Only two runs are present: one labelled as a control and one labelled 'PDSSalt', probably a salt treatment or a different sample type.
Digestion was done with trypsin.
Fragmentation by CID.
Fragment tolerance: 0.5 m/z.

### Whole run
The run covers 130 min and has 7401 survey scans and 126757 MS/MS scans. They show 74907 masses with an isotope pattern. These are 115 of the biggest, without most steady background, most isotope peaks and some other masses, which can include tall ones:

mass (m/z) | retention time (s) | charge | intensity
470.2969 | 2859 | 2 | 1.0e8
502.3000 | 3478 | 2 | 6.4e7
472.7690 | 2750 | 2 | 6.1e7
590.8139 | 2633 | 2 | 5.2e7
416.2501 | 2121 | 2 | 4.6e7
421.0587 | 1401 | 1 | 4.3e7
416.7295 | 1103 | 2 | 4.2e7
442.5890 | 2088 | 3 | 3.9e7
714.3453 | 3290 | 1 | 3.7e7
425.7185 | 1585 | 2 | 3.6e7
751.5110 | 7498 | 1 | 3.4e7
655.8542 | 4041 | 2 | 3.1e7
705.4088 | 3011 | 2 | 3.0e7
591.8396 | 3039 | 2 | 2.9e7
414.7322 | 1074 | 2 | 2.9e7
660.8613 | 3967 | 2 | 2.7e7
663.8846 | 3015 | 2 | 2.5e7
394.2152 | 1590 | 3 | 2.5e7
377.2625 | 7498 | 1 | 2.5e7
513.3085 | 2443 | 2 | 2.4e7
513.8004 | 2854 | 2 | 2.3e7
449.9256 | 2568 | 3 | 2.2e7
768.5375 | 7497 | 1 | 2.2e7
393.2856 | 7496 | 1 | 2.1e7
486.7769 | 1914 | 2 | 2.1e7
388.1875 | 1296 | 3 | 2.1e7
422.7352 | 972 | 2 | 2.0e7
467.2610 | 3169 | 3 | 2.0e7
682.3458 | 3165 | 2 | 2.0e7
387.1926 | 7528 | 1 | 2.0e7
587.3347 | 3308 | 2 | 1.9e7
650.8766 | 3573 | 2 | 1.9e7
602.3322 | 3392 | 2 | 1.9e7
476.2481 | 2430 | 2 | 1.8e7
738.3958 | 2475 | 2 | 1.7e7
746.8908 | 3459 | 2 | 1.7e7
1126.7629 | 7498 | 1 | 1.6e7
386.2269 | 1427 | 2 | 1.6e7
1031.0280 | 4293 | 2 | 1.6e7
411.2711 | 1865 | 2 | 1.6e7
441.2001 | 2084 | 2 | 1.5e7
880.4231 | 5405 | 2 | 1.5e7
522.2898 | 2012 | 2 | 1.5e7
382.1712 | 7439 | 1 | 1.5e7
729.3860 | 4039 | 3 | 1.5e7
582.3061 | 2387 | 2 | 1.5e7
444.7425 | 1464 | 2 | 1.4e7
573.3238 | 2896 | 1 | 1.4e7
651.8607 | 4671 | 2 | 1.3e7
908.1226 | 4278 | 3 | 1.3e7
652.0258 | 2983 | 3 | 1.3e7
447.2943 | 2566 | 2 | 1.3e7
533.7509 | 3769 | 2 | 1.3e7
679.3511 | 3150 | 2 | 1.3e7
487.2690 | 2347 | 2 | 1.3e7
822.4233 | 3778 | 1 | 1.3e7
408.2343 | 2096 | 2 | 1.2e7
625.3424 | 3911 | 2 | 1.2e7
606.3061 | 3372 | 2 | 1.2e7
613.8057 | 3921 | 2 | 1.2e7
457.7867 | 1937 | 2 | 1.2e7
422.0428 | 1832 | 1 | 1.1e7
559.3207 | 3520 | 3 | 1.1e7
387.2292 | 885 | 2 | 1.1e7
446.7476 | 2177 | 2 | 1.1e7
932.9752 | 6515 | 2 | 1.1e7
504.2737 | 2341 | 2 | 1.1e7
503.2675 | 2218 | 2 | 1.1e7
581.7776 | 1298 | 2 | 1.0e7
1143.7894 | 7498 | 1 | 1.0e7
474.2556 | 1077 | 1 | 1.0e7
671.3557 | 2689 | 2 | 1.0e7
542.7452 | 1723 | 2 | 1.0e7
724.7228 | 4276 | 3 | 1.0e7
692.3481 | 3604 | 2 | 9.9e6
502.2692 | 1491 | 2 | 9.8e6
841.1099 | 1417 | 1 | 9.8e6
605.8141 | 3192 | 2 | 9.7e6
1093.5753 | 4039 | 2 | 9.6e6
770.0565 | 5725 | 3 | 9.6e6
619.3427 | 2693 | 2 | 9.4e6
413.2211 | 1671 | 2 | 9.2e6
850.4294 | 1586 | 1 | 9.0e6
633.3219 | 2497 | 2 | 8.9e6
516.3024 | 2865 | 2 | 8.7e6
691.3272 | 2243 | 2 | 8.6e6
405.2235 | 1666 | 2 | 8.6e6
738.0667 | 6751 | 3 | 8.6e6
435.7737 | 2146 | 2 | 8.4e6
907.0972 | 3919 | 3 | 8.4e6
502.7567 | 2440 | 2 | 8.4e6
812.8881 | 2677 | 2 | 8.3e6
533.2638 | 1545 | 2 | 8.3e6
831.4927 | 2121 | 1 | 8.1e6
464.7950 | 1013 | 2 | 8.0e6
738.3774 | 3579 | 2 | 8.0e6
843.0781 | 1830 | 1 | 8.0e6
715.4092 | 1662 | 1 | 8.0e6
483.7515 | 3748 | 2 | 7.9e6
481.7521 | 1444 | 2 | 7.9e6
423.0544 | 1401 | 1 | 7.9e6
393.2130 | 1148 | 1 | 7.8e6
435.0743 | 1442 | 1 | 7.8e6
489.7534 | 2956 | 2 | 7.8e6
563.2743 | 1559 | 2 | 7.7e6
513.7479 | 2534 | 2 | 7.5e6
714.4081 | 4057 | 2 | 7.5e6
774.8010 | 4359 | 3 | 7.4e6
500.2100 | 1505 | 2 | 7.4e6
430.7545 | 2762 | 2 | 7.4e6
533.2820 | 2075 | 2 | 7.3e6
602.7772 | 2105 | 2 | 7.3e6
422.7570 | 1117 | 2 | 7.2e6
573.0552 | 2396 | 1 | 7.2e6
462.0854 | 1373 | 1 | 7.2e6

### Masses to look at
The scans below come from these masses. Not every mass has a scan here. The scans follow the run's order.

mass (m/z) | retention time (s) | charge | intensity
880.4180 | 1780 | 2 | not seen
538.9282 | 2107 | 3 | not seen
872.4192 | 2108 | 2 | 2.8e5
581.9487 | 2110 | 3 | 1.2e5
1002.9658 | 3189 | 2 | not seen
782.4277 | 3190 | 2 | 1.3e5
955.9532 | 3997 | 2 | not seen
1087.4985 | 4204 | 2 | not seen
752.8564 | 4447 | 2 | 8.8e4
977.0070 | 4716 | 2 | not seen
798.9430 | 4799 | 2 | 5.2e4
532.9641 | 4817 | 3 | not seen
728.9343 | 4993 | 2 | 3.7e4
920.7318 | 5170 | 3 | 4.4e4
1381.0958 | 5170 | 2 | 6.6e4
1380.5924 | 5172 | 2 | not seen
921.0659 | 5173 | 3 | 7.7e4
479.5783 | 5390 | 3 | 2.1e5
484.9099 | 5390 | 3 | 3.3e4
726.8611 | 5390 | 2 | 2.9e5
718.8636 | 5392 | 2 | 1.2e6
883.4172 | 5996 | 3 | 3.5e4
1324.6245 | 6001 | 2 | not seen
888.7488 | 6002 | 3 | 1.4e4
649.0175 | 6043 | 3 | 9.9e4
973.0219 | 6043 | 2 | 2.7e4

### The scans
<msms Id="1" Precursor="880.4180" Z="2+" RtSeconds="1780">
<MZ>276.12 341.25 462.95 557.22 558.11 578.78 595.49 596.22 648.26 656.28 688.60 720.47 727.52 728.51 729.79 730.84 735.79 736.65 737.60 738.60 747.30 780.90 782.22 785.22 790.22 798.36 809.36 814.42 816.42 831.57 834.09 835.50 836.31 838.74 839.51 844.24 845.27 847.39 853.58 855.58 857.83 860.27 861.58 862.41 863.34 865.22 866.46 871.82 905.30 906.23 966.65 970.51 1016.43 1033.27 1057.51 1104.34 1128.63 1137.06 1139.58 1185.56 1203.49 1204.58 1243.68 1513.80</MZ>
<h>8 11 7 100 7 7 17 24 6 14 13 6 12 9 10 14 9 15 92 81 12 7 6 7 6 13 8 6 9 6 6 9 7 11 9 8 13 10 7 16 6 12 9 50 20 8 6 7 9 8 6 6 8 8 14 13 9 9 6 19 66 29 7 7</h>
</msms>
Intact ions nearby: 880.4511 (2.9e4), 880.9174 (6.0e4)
Leading candidate: VM(+15.99)GAAADASDGAAVPANAGK
Match confidence: 0.99
What each peak is: y6 557.22, y7 656.28, y8 727.52, y9 798.36, y10 855.58, y11 970.51, y12 1057.51, y13 1128.63, y14 1243.68, y18 1513.80, b9 790.22, b10 905.30, b12 1033.27, b13 1104.34, b14 1203.49, b14-18 1185.56, a3 276.12, y6 M+1 558.11, b14 M+1 1204.58

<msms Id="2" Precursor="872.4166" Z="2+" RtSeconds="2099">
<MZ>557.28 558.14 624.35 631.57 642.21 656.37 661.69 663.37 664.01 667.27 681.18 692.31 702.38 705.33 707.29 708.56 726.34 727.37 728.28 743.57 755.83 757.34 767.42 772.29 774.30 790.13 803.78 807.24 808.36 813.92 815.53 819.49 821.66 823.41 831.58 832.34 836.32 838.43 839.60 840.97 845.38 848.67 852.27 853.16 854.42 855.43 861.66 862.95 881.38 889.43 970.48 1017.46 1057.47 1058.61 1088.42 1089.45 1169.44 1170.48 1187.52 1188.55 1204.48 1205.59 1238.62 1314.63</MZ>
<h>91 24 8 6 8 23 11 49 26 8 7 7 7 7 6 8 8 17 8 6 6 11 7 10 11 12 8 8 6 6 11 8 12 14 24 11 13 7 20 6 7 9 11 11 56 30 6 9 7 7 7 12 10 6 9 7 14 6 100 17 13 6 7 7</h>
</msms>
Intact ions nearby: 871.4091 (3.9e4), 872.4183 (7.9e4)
Compared with scan 1, the neutral mass is about 16.00 Da lighter. The peaks in common include scan 1's y6, y7, y8, y10, y11 and y12. Shifted by that mass: scan 1's b9 to 774.30, b10 to 889.43, b12 to 1017.46, b13 to 1088.42, b14 to 1187.52.
Leading candidate: VMGAAADASDGAAVPANAGK
Match confidence: 0.90
What each peak is: y6 557.28, y7 656.37, y8 727.37, y10 855.43, y11 970.48, y12 1057.47, y15 1314.63, b9 774.30, b10 889.43, b12 1017.46, b13 1088.42, b14 1187.52, y10-17 838.43, b14-18 1169.44, y18^2 or b9-17 757.34, y6 M+1 558.14, y8 M+1 728.28, y12 M+1 1058.61, b13 M+1 1089.45, b14-18 M+1 1170.48, b14 M+1 1188.55

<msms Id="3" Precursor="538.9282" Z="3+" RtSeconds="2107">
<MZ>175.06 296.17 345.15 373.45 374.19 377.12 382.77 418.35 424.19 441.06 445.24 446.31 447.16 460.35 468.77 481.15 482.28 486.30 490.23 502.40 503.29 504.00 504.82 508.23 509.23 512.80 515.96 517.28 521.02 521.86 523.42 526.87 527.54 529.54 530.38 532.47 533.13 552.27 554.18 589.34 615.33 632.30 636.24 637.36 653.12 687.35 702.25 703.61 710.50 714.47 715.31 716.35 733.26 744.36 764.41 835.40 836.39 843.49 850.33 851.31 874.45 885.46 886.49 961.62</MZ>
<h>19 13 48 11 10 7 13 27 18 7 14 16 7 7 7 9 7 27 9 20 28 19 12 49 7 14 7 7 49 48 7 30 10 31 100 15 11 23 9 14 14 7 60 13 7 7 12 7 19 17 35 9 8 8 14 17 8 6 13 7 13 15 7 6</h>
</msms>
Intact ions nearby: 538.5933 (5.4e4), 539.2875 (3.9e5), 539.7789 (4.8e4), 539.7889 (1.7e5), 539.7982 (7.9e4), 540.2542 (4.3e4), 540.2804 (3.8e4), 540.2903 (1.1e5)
Leading candidate: GHMNNVSC(+57.02)VLFHAK as its M+1 isotope
Match confidence: 0.99
What each peak is: y4 502.40, y5 615.33, y6 714.47, y7 874.45, y8 961.62, y8^2 481.15, y12^2 710.50, b5 554.18, b6 653.12, b13^3 490.23

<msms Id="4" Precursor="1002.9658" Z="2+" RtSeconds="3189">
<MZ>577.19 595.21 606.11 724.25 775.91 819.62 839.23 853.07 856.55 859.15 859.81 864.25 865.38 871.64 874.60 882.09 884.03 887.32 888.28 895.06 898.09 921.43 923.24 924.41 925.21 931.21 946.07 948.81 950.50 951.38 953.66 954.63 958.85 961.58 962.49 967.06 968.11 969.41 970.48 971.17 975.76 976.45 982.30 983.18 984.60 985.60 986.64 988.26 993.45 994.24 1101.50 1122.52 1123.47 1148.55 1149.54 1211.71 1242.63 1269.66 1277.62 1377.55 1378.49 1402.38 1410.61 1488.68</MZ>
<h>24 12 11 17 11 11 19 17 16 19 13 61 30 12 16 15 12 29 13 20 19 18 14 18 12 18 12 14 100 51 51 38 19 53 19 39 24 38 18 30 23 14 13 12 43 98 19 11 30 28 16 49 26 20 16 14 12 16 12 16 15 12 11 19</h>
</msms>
Leading candidate: QLQDAATQNFYFSGSGNR as its M+1 isotope
Match confidence: 0.75
What each peak is: y6 577.19, y7 724.25, y8 887.32, y10 1148.55, y12 1377.55, y16^2 882.09, b8 856.55, b8-17 839.23, b12-17 1410.61, precursor-18^2 993.45, y8 M+1 888.28, y10 M+1 1149.54, y12 M+1 1378.49

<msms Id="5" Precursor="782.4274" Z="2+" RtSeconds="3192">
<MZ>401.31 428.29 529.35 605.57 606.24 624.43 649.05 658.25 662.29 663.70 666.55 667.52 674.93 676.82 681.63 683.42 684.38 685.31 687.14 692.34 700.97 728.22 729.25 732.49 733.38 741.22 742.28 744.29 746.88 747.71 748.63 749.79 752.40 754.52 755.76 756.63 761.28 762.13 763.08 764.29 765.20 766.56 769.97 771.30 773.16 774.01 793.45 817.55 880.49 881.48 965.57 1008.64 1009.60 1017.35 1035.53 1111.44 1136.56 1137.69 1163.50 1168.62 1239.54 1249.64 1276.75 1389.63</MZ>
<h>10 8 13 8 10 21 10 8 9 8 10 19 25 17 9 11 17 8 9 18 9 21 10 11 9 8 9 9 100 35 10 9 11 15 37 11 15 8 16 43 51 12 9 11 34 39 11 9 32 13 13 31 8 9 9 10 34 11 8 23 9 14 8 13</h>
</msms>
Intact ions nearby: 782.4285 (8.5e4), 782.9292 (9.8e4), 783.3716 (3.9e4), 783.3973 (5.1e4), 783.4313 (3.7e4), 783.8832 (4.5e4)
Leading candidate: SQVLQQSTYQLLR
Match confidence: 0.99
What each peak is: y3 401.31, y4 529.35, y5 692.34, y6 793.45, y7 880.49, y8 1008.64, y9 1136.56, y10 1249.64, y11^2 674.93, b4 428.29, b6 684.38, b7 771.30, b9 1035.53, b10 1163.50, b11 1276.75, b12 1389.63, precursor-18^2 773.16, b6 M+1 685.31, y7 M+1 881.48, y8 M+1 1009.60, y9 M+1 1137.69

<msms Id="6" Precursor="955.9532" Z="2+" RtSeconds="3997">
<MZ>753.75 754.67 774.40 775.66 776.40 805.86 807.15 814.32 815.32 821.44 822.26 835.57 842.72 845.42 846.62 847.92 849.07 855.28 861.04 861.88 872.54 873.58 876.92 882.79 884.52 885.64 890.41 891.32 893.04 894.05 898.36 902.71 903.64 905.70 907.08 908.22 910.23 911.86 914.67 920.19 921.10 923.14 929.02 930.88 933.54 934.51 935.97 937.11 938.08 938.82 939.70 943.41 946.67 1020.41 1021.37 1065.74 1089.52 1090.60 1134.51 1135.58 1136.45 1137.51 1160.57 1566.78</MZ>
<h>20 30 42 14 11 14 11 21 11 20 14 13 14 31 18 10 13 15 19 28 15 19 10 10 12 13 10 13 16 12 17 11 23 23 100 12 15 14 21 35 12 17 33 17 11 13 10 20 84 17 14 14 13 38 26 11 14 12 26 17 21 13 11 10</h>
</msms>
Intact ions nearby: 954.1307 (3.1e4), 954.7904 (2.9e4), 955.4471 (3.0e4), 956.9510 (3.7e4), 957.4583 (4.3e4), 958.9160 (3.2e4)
Leading candidate: DESSPYAAMLASQDVAVR as its M+1 isotope
Match confidence: 0.45
What each peak is: y7 774.40, y8 845.42, y10 1089.52, y11 1160.57, b8 821.44, b11 1136.45, precursor-18^2 946.67, y8 M+1 846.62, y10 M+1 1090.60, b11 M+1 1137.51

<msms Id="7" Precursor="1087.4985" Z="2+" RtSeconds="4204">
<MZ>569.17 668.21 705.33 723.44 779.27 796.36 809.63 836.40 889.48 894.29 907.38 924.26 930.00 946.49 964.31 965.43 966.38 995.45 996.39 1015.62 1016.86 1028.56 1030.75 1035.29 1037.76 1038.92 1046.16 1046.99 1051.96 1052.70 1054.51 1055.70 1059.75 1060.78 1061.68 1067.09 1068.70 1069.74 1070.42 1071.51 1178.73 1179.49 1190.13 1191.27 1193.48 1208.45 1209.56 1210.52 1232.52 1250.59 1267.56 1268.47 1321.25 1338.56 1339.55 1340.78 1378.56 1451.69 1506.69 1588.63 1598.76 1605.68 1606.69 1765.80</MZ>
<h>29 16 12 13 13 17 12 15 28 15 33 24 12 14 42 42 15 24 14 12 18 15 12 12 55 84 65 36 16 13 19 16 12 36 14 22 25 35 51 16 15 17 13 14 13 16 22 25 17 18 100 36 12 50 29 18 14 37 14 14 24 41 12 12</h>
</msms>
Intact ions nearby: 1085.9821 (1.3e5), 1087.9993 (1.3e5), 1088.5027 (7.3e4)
Leading candidate: TEMDVFLAGNTAQQVC(+57.02)DFK
Match confidence: 0.99
What each peak is: y4 569.17, y5 668.21, y6 796.36, y7 924.26, y8 995.45, y10 1210.52, y11 1267.56, y12 1338.56, y13 1451.69, y14 1598.76, b7 836.40, b8 907.38, b9 964.31, b11 1179.49, b12 1250.59, b13 1378.56, b14 1506.69, b15 1605.68, b16 1765.80, y6-17 779.27, y10-17 1193.48, b6-18 705.33, b9-18 946.49, b12-18 1232.52, b15-17 1588.63, y8 M+1 996.39, y11 M+1 1268.47, y12 M+1 1339.55, b15 M+1 1606.69

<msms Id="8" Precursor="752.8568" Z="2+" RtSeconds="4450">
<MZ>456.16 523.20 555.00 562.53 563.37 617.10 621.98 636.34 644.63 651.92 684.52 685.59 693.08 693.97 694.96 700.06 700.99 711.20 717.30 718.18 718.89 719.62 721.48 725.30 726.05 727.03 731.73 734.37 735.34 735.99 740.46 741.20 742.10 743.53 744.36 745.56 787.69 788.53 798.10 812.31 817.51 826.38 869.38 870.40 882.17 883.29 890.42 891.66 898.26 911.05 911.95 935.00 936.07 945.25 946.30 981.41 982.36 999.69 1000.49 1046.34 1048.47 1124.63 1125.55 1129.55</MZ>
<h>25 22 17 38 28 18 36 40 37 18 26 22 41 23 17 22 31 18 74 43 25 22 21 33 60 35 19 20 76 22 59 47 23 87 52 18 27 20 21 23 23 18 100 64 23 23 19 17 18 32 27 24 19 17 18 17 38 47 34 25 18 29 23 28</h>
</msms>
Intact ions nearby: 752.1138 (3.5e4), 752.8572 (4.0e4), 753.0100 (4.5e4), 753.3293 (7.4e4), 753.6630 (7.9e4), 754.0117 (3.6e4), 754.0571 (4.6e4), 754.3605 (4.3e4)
Leading candidate: DFLFLGSYDNASR
Match confidence: 0.99
What each peak is: y6 725.30, y7 812.31, y8 869.38, y9 982.36, y10 1129.55, y11^2 621.98, b4 523.20, b5 636.34, y8 M+1 870.40

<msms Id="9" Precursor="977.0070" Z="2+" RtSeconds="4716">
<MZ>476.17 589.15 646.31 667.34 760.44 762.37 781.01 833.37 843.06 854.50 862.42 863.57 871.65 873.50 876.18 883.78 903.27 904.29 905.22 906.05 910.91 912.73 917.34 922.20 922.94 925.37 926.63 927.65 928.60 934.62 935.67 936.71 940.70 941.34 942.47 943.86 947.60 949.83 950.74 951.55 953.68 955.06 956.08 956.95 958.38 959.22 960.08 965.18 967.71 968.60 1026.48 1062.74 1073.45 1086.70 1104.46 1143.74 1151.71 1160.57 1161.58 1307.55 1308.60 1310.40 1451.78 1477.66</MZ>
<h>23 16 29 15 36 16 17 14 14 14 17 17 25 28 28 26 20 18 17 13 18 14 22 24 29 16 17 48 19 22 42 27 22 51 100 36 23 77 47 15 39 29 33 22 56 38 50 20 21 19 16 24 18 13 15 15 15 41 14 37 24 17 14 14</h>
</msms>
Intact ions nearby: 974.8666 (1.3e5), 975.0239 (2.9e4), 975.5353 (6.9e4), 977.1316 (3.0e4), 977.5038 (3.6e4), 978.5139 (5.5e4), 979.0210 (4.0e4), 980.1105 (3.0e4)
Leading candidate: SPVYAQFSEALNGLSTIR
Match confidence: 0.90
What each peak is: y4 476.17, y7 760.44, y8 873.50, y10 1073.45, y11 1160.57, b14 1477.66, b8-18 862.42, b6 or y6 646.31, y12 or b12 1307.55, y11 M+1 1161.58

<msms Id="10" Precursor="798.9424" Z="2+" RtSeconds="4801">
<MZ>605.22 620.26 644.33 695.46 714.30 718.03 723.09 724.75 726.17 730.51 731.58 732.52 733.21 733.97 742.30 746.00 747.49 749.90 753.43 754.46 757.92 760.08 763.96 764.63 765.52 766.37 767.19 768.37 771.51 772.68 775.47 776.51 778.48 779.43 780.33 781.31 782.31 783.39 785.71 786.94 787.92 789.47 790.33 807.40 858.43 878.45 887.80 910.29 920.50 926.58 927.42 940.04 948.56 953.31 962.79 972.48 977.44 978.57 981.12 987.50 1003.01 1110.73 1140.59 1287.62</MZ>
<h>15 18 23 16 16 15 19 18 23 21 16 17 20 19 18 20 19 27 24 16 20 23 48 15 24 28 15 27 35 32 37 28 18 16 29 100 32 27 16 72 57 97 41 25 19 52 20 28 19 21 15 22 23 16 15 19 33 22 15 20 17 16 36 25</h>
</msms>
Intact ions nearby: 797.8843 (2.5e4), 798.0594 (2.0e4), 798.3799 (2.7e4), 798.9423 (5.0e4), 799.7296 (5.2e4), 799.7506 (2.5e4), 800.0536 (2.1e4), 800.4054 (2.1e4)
Leading candidate: LPVFYVAYAEGLVR
Match confidence: 0.99
What each peak is: y6 644.33, y7 807.40, y8 878.45, y9 977.44, y10 1140.59, y11 1287.62, b5 620.26, y9 M+1 978.57

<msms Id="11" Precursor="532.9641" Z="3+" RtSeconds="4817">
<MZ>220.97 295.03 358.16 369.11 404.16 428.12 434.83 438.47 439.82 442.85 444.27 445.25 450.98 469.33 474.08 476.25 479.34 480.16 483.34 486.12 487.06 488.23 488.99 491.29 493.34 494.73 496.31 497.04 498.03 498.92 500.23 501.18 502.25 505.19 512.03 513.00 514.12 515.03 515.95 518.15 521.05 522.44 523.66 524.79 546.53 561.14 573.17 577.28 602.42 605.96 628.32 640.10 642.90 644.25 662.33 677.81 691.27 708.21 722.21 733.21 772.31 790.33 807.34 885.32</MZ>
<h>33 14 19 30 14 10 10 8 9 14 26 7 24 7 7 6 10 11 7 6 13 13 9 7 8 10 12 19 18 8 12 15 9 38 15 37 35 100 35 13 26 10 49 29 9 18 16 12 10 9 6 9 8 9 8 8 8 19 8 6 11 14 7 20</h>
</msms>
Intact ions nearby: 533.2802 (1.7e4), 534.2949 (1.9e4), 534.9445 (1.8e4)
Leading candidate: LPVFYVAYAEGLVR
Match confidence: 0.90
What each peak is: y4 444.27, y5 573.17, y7 807.34, y7^2 404.16, y8^2 439.82, b7 790.33, b9^2 513.00, b10^2 577.28, b11^2 605.96, b12^2 662.33, y3-18 369.11, y6 or y11^2 644.25, y4 M+1 445.25

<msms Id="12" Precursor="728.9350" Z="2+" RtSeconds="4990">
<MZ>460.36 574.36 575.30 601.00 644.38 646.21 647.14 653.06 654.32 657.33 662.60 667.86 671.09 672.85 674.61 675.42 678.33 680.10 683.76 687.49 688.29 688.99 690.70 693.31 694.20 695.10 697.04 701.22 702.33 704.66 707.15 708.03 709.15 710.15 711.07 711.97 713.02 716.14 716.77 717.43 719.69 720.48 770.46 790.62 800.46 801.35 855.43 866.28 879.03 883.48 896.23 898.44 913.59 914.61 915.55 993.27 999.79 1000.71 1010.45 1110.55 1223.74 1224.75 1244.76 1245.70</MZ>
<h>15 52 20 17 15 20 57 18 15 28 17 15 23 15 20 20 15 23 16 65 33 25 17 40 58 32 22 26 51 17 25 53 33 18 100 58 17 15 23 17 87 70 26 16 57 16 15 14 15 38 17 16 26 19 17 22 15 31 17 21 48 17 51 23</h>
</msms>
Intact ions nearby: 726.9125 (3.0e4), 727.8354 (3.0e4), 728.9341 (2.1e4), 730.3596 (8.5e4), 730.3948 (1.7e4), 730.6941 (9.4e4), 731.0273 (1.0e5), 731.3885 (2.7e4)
Leading candidate: LVSDEIIINLLSK
Match confidence: 0.99
What each peak is: y4 460.36, y5 574.36, y6 687.49, y7 800.46, y8 913.59, y11 1244.76, b6 657.33, b7 770.46, b8 883.48, b10 1110.55, b11 1223.74, precursor-18^2 719.69, y5 M+1 575.30, y6 M+1 688.29, y7 M+1 801.35, y8 M+1 914.61, b11 M+1 1224.75, y11 M+1 1245.70

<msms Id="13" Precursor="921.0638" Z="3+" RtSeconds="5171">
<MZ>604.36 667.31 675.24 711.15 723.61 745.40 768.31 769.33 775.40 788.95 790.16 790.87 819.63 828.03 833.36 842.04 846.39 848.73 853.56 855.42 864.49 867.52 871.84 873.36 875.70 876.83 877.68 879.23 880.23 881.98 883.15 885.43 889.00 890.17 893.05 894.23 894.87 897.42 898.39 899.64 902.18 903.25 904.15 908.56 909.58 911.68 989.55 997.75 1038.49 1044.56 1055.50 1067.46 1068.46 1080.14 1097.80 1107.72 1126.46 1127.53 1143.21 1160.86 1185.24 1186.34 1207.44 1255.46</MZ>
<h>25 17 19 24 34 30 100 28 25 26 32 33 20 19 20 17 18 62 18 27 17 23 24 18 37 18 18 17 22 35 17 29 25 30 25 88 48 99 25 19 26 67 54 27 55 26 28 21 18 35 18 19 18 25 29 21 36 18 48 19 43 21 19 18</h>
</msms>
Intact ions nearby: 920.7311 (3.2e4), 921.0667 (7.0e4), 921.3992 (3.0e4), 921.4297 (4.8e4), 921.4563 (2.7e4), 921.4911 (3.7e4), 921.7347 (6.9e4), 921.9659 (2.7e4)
Leading candidate: TESSAPIFNMEDIEEGIEGYEDER as its M+1 isotope
Match confidence: 0.85
What each peak is: y5 711.15, y6 768.31, y7 897.42, y9 1067.46, y14^2 842.04, y19^2 1143.21, b8 833.36, b11 1207.44, b16^2 875.70, y6 M+1 769.33, y7 M+1 898.39

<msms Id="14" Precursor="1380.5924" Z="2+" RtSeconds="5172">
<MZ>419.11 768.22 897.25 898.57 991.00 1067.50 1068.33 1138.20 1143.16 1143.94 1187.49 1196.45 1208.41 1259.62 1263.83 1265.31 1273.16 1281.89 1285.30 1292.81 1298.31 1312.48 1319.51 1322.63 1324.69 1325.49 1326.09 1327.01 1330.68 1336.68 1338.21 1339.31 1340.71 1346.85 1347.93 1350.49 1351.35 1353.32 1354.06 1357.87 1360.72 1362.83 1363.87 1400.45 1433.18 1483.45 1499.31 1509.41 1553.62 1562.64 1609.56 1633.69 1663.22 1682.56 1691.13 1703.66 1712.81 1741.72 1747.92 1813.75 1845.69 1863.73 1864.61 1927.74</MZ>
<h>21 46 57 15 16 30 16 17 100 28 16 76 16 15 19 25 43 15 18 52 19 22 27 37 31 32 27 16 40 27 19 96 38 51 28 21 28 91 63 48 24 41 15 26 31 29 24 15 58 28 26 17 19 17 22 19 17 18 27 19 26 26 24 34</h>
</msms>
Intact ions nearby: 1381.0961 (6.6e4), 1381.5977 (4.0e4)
Leading candidate: TESSAPIFNMEDIEEGIEGYEDER
Match confidence: 0.99
What each peak is: y3 419.11, y6 768.22, y7 897.25, y9 1067.50, y10 1196.45, y11 1325.49, y13 1553.62, y14 1682.56, y15 1813.75, y16 1927.74, y19^2 1143.16, b12 1322.63, b17 1863.73, y15-18^2 898.57, b17-18 1845.69, y9 M+1 1068.33, b17 M+1 1864.61

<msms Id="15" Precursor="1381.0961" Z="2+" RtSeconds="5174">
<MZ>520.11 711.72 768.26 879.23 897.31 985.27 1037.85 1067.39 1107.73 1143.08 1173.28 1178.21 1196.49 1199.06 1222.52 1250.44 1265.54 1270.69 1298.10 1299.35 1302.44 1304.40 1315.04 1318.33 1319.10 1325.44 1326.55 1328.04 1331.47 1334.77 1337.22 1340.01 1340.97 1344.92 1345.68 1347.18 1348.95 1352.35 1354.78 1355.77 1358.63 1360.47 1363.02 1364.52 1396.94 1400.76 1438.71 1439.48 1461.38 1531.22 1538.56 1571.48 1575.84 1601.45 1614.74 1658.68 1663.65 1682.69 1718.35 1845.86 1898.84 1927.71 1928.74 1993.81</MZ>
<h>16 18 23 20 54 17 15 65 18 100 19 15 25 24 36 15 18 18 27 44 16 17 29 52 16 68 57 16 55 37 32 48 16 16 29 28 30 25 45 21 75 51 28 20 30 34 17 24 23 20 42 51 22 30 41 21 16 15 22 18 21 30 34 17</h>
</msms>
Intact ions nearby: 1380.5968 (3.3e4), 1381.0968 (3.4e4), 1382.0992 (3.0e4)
Leading candidate: TESSAPIFNMEDIEEGIEGYEDER as its M+1 isotope
Match confidence: 0.99
What each peak is: y6 768.26, y7 897.31, y9 1067.39, y10 1196.49, y11 1325.44, y12 1438.71, y14 1682.69, y16 1927.71, y17^2 1037.85, y19^2 1143.08, y21^2 1222.52, y22^2 1265.54, y7-18 879.23, b12-18 1304.40, b17-18 1845.86, y11 M+1 1326.55, y16 M+1 1928.74

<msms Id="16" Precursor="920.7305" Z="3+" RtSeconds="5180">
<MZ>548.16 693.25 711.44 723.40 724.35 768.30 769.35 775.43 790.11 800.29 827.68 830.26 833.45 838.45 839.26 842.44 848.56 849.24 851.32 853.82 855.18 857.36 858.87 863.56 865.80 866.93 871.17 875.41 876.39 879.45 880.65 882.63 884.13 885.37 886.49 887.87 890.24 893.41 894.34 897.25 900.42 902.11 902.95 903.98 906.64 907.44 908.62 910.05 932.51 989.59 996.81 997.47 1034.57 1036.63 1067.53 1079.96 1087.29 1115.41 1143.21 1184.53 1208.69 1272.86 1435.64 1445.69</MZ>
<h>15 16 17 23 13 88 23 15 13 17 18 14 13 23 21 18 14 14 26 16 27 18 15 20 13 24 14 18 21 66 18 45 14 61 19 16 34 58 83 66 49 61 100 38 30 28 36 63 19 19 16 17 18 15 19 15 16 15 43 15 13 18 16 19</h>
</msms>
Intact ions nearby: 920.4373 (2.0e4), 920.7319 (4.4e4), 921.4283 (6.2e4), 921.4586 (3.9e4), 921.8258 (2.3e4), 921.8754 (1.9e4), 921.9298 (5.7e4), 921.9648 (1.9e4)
Same neutral mass as scan 14, in a different charge state and at about the same time. Shared peaks include that scan's y6, y7, y9 and y19^2.
Leading candidate: TESSAPIFNMEDIEEGIEGYEDER
Match confidence: 0.90
What each peak is: y4 548.16, y5 711.44, y6 768.30, y7 897.25, y9 1067.53, y19^2 1143.21, b8 833.45, b13 1435.64, b17^2 932.51, b18^2 996.81, y5-18 693.25, b16-18^2 866.93, y6 M+1 769.35

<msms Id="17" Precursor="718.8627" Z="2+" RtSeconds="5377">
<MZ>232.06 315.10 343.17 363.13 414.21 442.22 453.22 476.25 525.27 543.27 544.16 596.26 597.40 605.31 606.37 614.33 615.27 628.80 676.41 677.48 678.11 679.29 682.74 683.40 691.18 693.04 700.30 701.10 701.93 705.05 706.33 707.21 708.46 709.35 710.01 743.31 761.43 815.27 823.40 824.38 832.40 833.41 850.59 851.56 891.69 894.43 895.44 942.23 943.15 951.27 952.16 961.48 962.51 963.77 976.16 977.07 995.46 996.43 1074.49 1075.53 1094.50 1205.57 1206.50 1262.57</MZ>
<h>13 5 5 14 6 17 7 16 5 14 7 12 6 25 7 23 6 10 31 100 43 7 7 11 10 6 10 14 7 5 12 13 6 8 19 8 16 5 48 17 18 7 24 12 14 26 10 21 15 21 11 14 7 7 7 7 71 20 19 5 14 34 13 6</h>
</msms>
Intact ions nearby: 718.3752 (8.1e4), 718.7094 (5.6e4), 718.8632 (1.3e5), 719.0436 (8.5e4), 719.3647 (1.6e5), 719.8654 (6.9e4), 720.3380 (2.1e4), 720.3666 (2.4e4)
Leading candidate: GGDLVTAFAELMGR
Match confidence: 0.99
What each peak is: y2 232.06, y3 363.13, y4 476.25, y5 605.31, y6 676.41, y7 823.40, y8 894.43, y9 995.46, y10 1094.50, b4 343.17, b5 442.22, b6 543.27, b7 614.33, b8 761.43, b9 832.40, b10 961.48, b11 1074.49, b12 1205.57, b13 1262.57, b6-18 525.27, b7-18 596.26, b8-18 743.31, a4 315.10, a5 414.21, precursor-18^2 710.01, b6 M+1 544.16, b7-18 M+1 597.40, y5 M+1 606.37, b7 M+1 615.27, y7 M+1 824.38, b9 M+1 833.41, y8 M+1 895.44, b10 M+1 962.51, y9 M+1 996.43, b11 M+1 1075.53, b12 M+1 1206.50

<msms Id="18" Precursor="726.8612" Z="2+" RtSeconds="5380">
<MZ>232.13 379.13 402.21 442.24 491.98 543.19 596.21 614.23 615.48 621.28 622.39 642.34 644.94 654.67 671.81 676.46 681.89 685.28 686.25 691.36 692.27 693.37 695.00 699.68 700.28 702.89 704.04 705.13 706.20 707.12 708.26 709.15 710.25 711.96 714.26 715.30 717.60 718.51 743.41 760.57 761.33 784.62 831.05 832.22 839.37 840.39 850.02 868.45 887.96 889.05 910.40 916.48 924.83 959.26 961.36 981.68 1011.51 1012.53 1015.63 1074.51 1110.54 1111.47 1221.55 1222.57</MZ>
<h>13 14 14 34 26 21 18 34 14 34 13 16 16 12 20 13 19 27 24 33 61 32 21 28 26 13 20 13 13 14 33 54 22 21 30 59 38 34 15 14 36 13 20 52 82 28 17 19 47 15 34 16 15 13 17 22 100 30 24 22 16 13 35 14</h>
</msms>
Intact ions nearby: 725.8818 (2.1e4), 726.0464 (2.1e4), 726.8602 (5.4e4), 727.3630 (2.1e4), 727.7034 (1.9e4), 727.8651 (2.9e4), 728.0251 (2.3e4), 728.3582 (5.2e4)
Against scan 17, this peptide measures about 16.00 Da heavier. The peaks in common include scan 17's b5, b6, b7, b8, b10, b11 and y2. Moved by the same mass: that scan's b12 to 1221.55, y3 to 379.13, y5 to 621.28, y6 to 692.27, y7 to 839.37.
Leading candidate: GGDLVTAFAELM(+15.99)GR
Match confidence: 0.99
What each peak is: y2 232.13, y3 379.13, y5 621.28, y6 692.27, y7 839.37, y8 910.40, y9 1011.51, y10 1110.54, b5 442.24, b6 543.19, b7 614.23, b8 761.33, b10 961.36, b11 1074.51, b12 1221.55, b7-18 596.21, b8-18 743.41, precursor-18^2 717.60, y5 M+1 622.39, y6 M+1 693.37, y7 M+1 840.39, y9 M+1 1012.53, y10 M+1 1111.47, b12 M+1 1222.57

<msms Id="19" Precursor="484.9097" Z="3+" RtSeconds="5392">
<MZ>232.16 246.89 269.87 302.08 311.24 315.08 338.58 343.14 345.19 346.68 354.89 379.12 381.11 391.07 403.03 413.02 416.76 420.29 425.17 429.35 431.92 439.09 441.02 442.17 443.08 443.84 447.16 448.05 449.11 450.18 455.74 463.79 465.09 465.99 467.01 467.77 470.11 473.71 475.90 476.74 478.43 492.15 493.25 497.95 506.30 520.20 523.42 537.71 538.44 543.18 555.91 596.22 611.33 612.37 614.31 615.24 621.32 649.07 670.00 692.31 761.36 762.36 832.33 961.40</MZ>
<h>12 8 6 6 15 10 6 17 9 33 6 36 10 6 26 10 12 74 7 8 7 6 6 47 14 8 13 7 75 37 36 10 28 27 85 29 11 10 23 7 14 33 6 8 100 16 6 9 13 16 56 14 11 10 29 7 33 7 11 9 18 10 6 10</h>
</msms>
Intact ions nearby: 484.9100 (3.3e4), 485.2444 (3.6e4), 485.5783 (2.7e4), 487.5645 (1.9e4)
The same neutral mass as scan 18, at another charge and at about the same time. Shared peaks include that scan's b6, b7, b8, b10, y2, y3, y5 and y6.
Leading candidate: GGDLVTAFAELM(+15.99)GR
Match confidence: 0.99
What each peak is: y2 232.16, y3 379.12, y4 492.15, y5 621.32, y5^2 311.24, y6 692.31, y6^2 346.68, y7^2 420.29, y8^2 455.74, y9^2 506.30, y10^2 555.91, y12^2 670.00, b4 343.14, b5 442.17, b6 543.18, b7 614.31, b8 761.36, b8^2 381.11, b9 832.33, b9^2 416.76, b10 961.40, b11^2 537.71, b12^2 611.33, b7-18 596.22, b5 M+1 443.08, y4 M+1 493.25, b7 M+1 615.24, b8 M+1 762.36

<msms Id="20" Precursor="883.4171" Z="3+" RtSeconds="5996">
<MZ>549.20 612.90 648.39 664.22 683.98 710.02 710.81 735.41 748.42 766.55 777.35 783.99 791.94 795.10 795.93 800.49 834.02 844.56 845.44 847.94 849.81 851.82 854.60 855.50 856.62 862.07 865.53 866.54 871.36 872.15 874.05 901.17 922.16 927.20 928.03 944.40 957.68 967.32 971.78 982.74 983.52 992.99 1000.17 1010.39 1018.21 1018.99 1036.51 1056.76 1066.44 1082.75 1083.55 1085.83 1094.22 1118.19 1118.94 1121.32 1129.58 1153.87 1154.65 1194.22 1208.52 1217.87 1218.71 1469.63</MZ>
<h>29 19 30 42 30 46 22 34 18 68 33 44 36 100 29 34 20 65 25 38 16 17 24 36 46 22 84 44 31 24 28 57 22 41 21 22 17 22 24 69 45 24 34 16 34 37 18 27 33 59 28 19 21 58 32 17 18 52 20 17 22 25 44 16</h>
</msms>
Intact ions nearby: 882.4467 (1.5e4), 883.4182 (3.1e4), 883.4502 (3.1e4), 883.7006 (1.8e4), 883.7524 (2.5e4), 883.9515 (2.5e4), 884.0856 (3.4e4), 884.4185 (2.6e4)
Leading candidate: TLSAGESAAEYFELLGTMIDSEASR
Match confidence: 0.90
What each peak is: y5 549.20, y6 664.22, y7 777.35, y10 1066.44, y23^2 1217.87, b14 1469.63, b14^2 735.41, b15^2 791.94, b17^2 871.36, b21^2 1094.22, b23^2 1194.22, y16-18^2 922.16, y17-18^2 957.68, y19-18^2 1036.51, y21-18^2 1129.58, b17-18^2 862.07, b19^2 or y18-18^2 992.99

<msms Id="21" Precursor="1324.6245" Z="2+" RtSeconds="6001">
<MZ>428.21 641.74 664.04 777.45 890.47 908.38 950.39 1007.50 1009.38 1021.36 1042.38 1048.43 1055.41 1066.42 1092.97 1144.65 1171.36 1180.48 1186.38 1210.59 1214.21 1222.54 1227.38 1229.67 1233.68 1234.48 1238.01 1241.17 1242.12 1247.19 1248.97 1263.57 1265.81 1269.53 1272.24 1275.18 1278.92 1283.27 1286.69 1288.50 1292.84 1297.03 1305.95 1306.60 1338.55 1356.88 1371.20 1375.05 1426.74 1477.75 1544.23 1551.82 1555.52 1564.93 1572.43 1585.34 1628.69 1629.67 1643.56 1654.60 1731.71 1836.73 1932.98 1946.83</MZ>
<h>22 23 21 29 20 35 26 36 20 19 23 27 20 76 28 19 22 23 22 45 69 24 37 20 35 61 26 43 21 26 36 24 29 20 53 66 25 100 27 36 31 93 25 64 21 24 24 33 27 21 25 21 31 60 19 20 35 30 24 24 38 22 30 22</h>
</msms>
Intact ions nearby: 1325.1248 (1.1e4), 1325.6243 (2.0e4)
The same neutral mass as scan 20, in a different charge state and at about the same time. Recurring here: scan 20's y6, y7 and y10.
Leading candidate: TLSAGESAAEYFELLGTMIDSEASR
Match confidence: 0.90
What each peak is: y6 664.04, y7 777.45, y8 908.38, y9 1009.38, y10 1066.42, y12 1292.84, y15 1731.71, b12 1227.38, y8-18 890.47, y10-18 1048.43, b13-18 1338.55

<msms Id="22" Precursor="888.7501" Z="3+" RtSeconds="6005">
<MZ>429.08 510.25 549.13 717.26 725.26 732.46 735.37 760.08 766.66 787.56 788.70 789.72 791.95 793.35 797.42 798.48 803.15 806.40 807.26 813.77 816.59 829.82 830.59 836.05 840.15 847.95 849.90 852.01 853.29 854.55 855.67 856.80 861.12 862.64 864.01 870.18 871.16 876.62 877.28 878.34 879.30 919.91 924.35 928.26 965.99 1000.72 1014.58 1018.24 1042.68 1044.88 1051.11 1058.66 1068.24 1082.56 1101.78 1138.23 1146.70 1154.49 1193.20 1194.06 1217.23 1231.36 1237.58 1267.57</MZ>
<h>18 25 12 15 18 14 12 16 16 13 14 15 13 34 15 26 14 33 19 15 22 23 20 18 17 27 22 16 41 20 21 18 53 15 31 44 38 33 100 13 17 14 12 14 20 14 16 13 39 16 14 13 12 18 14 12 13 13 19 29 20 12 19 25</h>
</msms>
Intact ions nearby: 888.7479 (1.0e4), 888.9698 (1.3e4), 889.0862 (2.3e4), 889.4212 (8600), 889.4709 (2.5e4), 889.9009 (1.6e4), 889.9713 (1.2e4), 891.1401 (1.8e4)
Compared with scan 20, this peptide measures about 16.00 Da heavier. Recurring here: that scan's b14^2, b15^2 and y5. Shifted by that mass: that scan's y10 to 1082.56.
Leading candidate: TLSAGESAAEYFELLGTM(+15.99)IDSEASR
Match confidence: 0.90
What each peak is: y5 549.13, y8 924.35, y10 1082.56, y14^2 793.35, y21^2 1146.70, b8 717.26, b14^2 735.37, b15^2 791.95, b20^2 1058.66, b23-18^2 1193.20

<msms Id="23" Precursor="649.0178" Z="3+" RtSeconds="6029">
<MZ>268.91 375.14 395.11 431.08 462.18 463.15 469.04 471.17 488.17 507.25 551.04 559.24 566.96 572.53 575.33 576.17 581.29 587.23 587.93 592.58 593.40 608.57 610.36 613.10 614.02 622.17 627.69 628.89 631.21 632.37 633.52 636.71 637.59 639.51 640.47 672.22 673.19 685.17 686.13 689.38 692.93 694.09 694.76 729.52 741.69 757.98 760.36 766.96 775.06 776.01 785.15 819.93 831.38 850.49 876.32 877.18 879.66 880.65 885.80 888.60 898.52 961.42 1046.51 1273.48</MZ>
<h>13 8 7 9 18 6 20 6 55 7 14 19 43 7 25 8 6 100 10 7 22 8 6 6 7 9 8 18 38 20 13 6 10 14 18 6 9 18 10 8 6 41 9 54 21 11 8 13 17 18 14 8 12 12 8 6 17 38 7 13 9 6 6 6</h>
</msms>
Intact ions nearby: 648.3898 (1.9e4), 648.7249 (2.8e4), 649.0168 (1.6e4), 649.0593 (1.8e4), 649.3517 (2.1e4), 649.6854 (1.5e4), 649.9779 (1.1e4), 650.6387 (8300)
Leading candidate: AVLEYLAAEALELAGNAAR
Match confidence: 0.99
What each peak is: y4 431.08, y5 488.17, y6 559.24, y12^2 593.40, y13^2 628.89, y15^2 766.96, b6 689.38, b7 760.36, b12 1273.48, b12^2 637.59, b13^2 694.09, b14^2 729.52, b17^2 850.49, y5-17 471.17, b4-18 395.11, b10-18^2 507.25, b13-18^2 or y14^2 685.17, b15^2 or y15-18^2 757.98, b8 or y16^2 831.38

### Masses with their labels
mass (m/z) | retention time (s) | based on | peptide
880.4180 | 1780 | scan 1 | VM(+15.99)GAAADASDGAAVPANAGK
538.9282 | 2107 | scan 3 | GHMNNVSC(+57.02)VLFHAK as its M+1 isotope
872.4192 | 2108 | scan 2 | VMGAAADASDGAAVPANAGK
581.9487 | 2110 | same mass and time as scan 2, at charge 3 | VMGAAADASDGAAVPANAGK
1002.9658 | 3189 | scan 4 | QLQDAATQNFYFSGSGNR as its M+1 isotope (uncertain)
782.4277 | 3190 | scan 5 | SQVLQQSTYQLLR
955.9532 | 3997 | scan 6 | DESSPYAAMLASQDVAVR as its M+1 isotope (only a guess)
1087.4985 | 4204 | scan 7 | TEMDVFLAGNTAQQVC(+57.02)DFK
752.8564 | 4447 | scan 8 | DFLFLGSYDNASR
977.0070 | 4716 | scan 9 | SPVYAQFSEALNGLSTIR
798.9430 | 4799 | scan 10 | LPVFYVAYAEGLVR
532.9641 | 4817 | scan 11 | LPVFYVAYAEGLVR
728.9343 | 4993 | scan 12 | LVSDEIIINLLSK
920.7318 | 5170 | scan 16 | TESSAPIFNMEDIEEGIEGYEDER
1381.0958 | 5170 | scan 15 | TESSAPIFNMEDIEEGIEGYEDER as its M+1 isotope
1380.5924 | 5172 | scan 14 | TESSAPIFNMEDIEEGIEGYEDER
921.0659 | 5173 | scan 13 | TESSAPIFNMEDIEEGIEGYEDER as its M+1 isotope
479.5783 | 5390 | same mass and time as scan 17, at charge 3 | GGDLVTAFAELMGR
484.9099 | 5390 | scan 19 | GGDLVTAFAELM(+15.99)GR
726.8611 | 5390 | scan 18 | GGDLVTAFAELM(+15.99)GR
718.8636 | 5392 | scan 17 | GGDLVTAFAELMGR
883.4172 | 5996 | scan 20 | TLSAGESAAEYFELLGTMIDSEASR
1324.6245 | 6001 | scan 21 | TLSAGESAAEYFELLGTMIDSEASR
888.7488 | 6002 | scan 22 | TLSAGESAAEYFELLGTM(+15.99)IDSEASR
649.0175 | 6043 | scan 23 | AVLEYLAAEALELAGNAAR
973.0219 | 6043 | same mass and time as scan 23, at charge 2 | AVLEYLAAEALELAGNAAR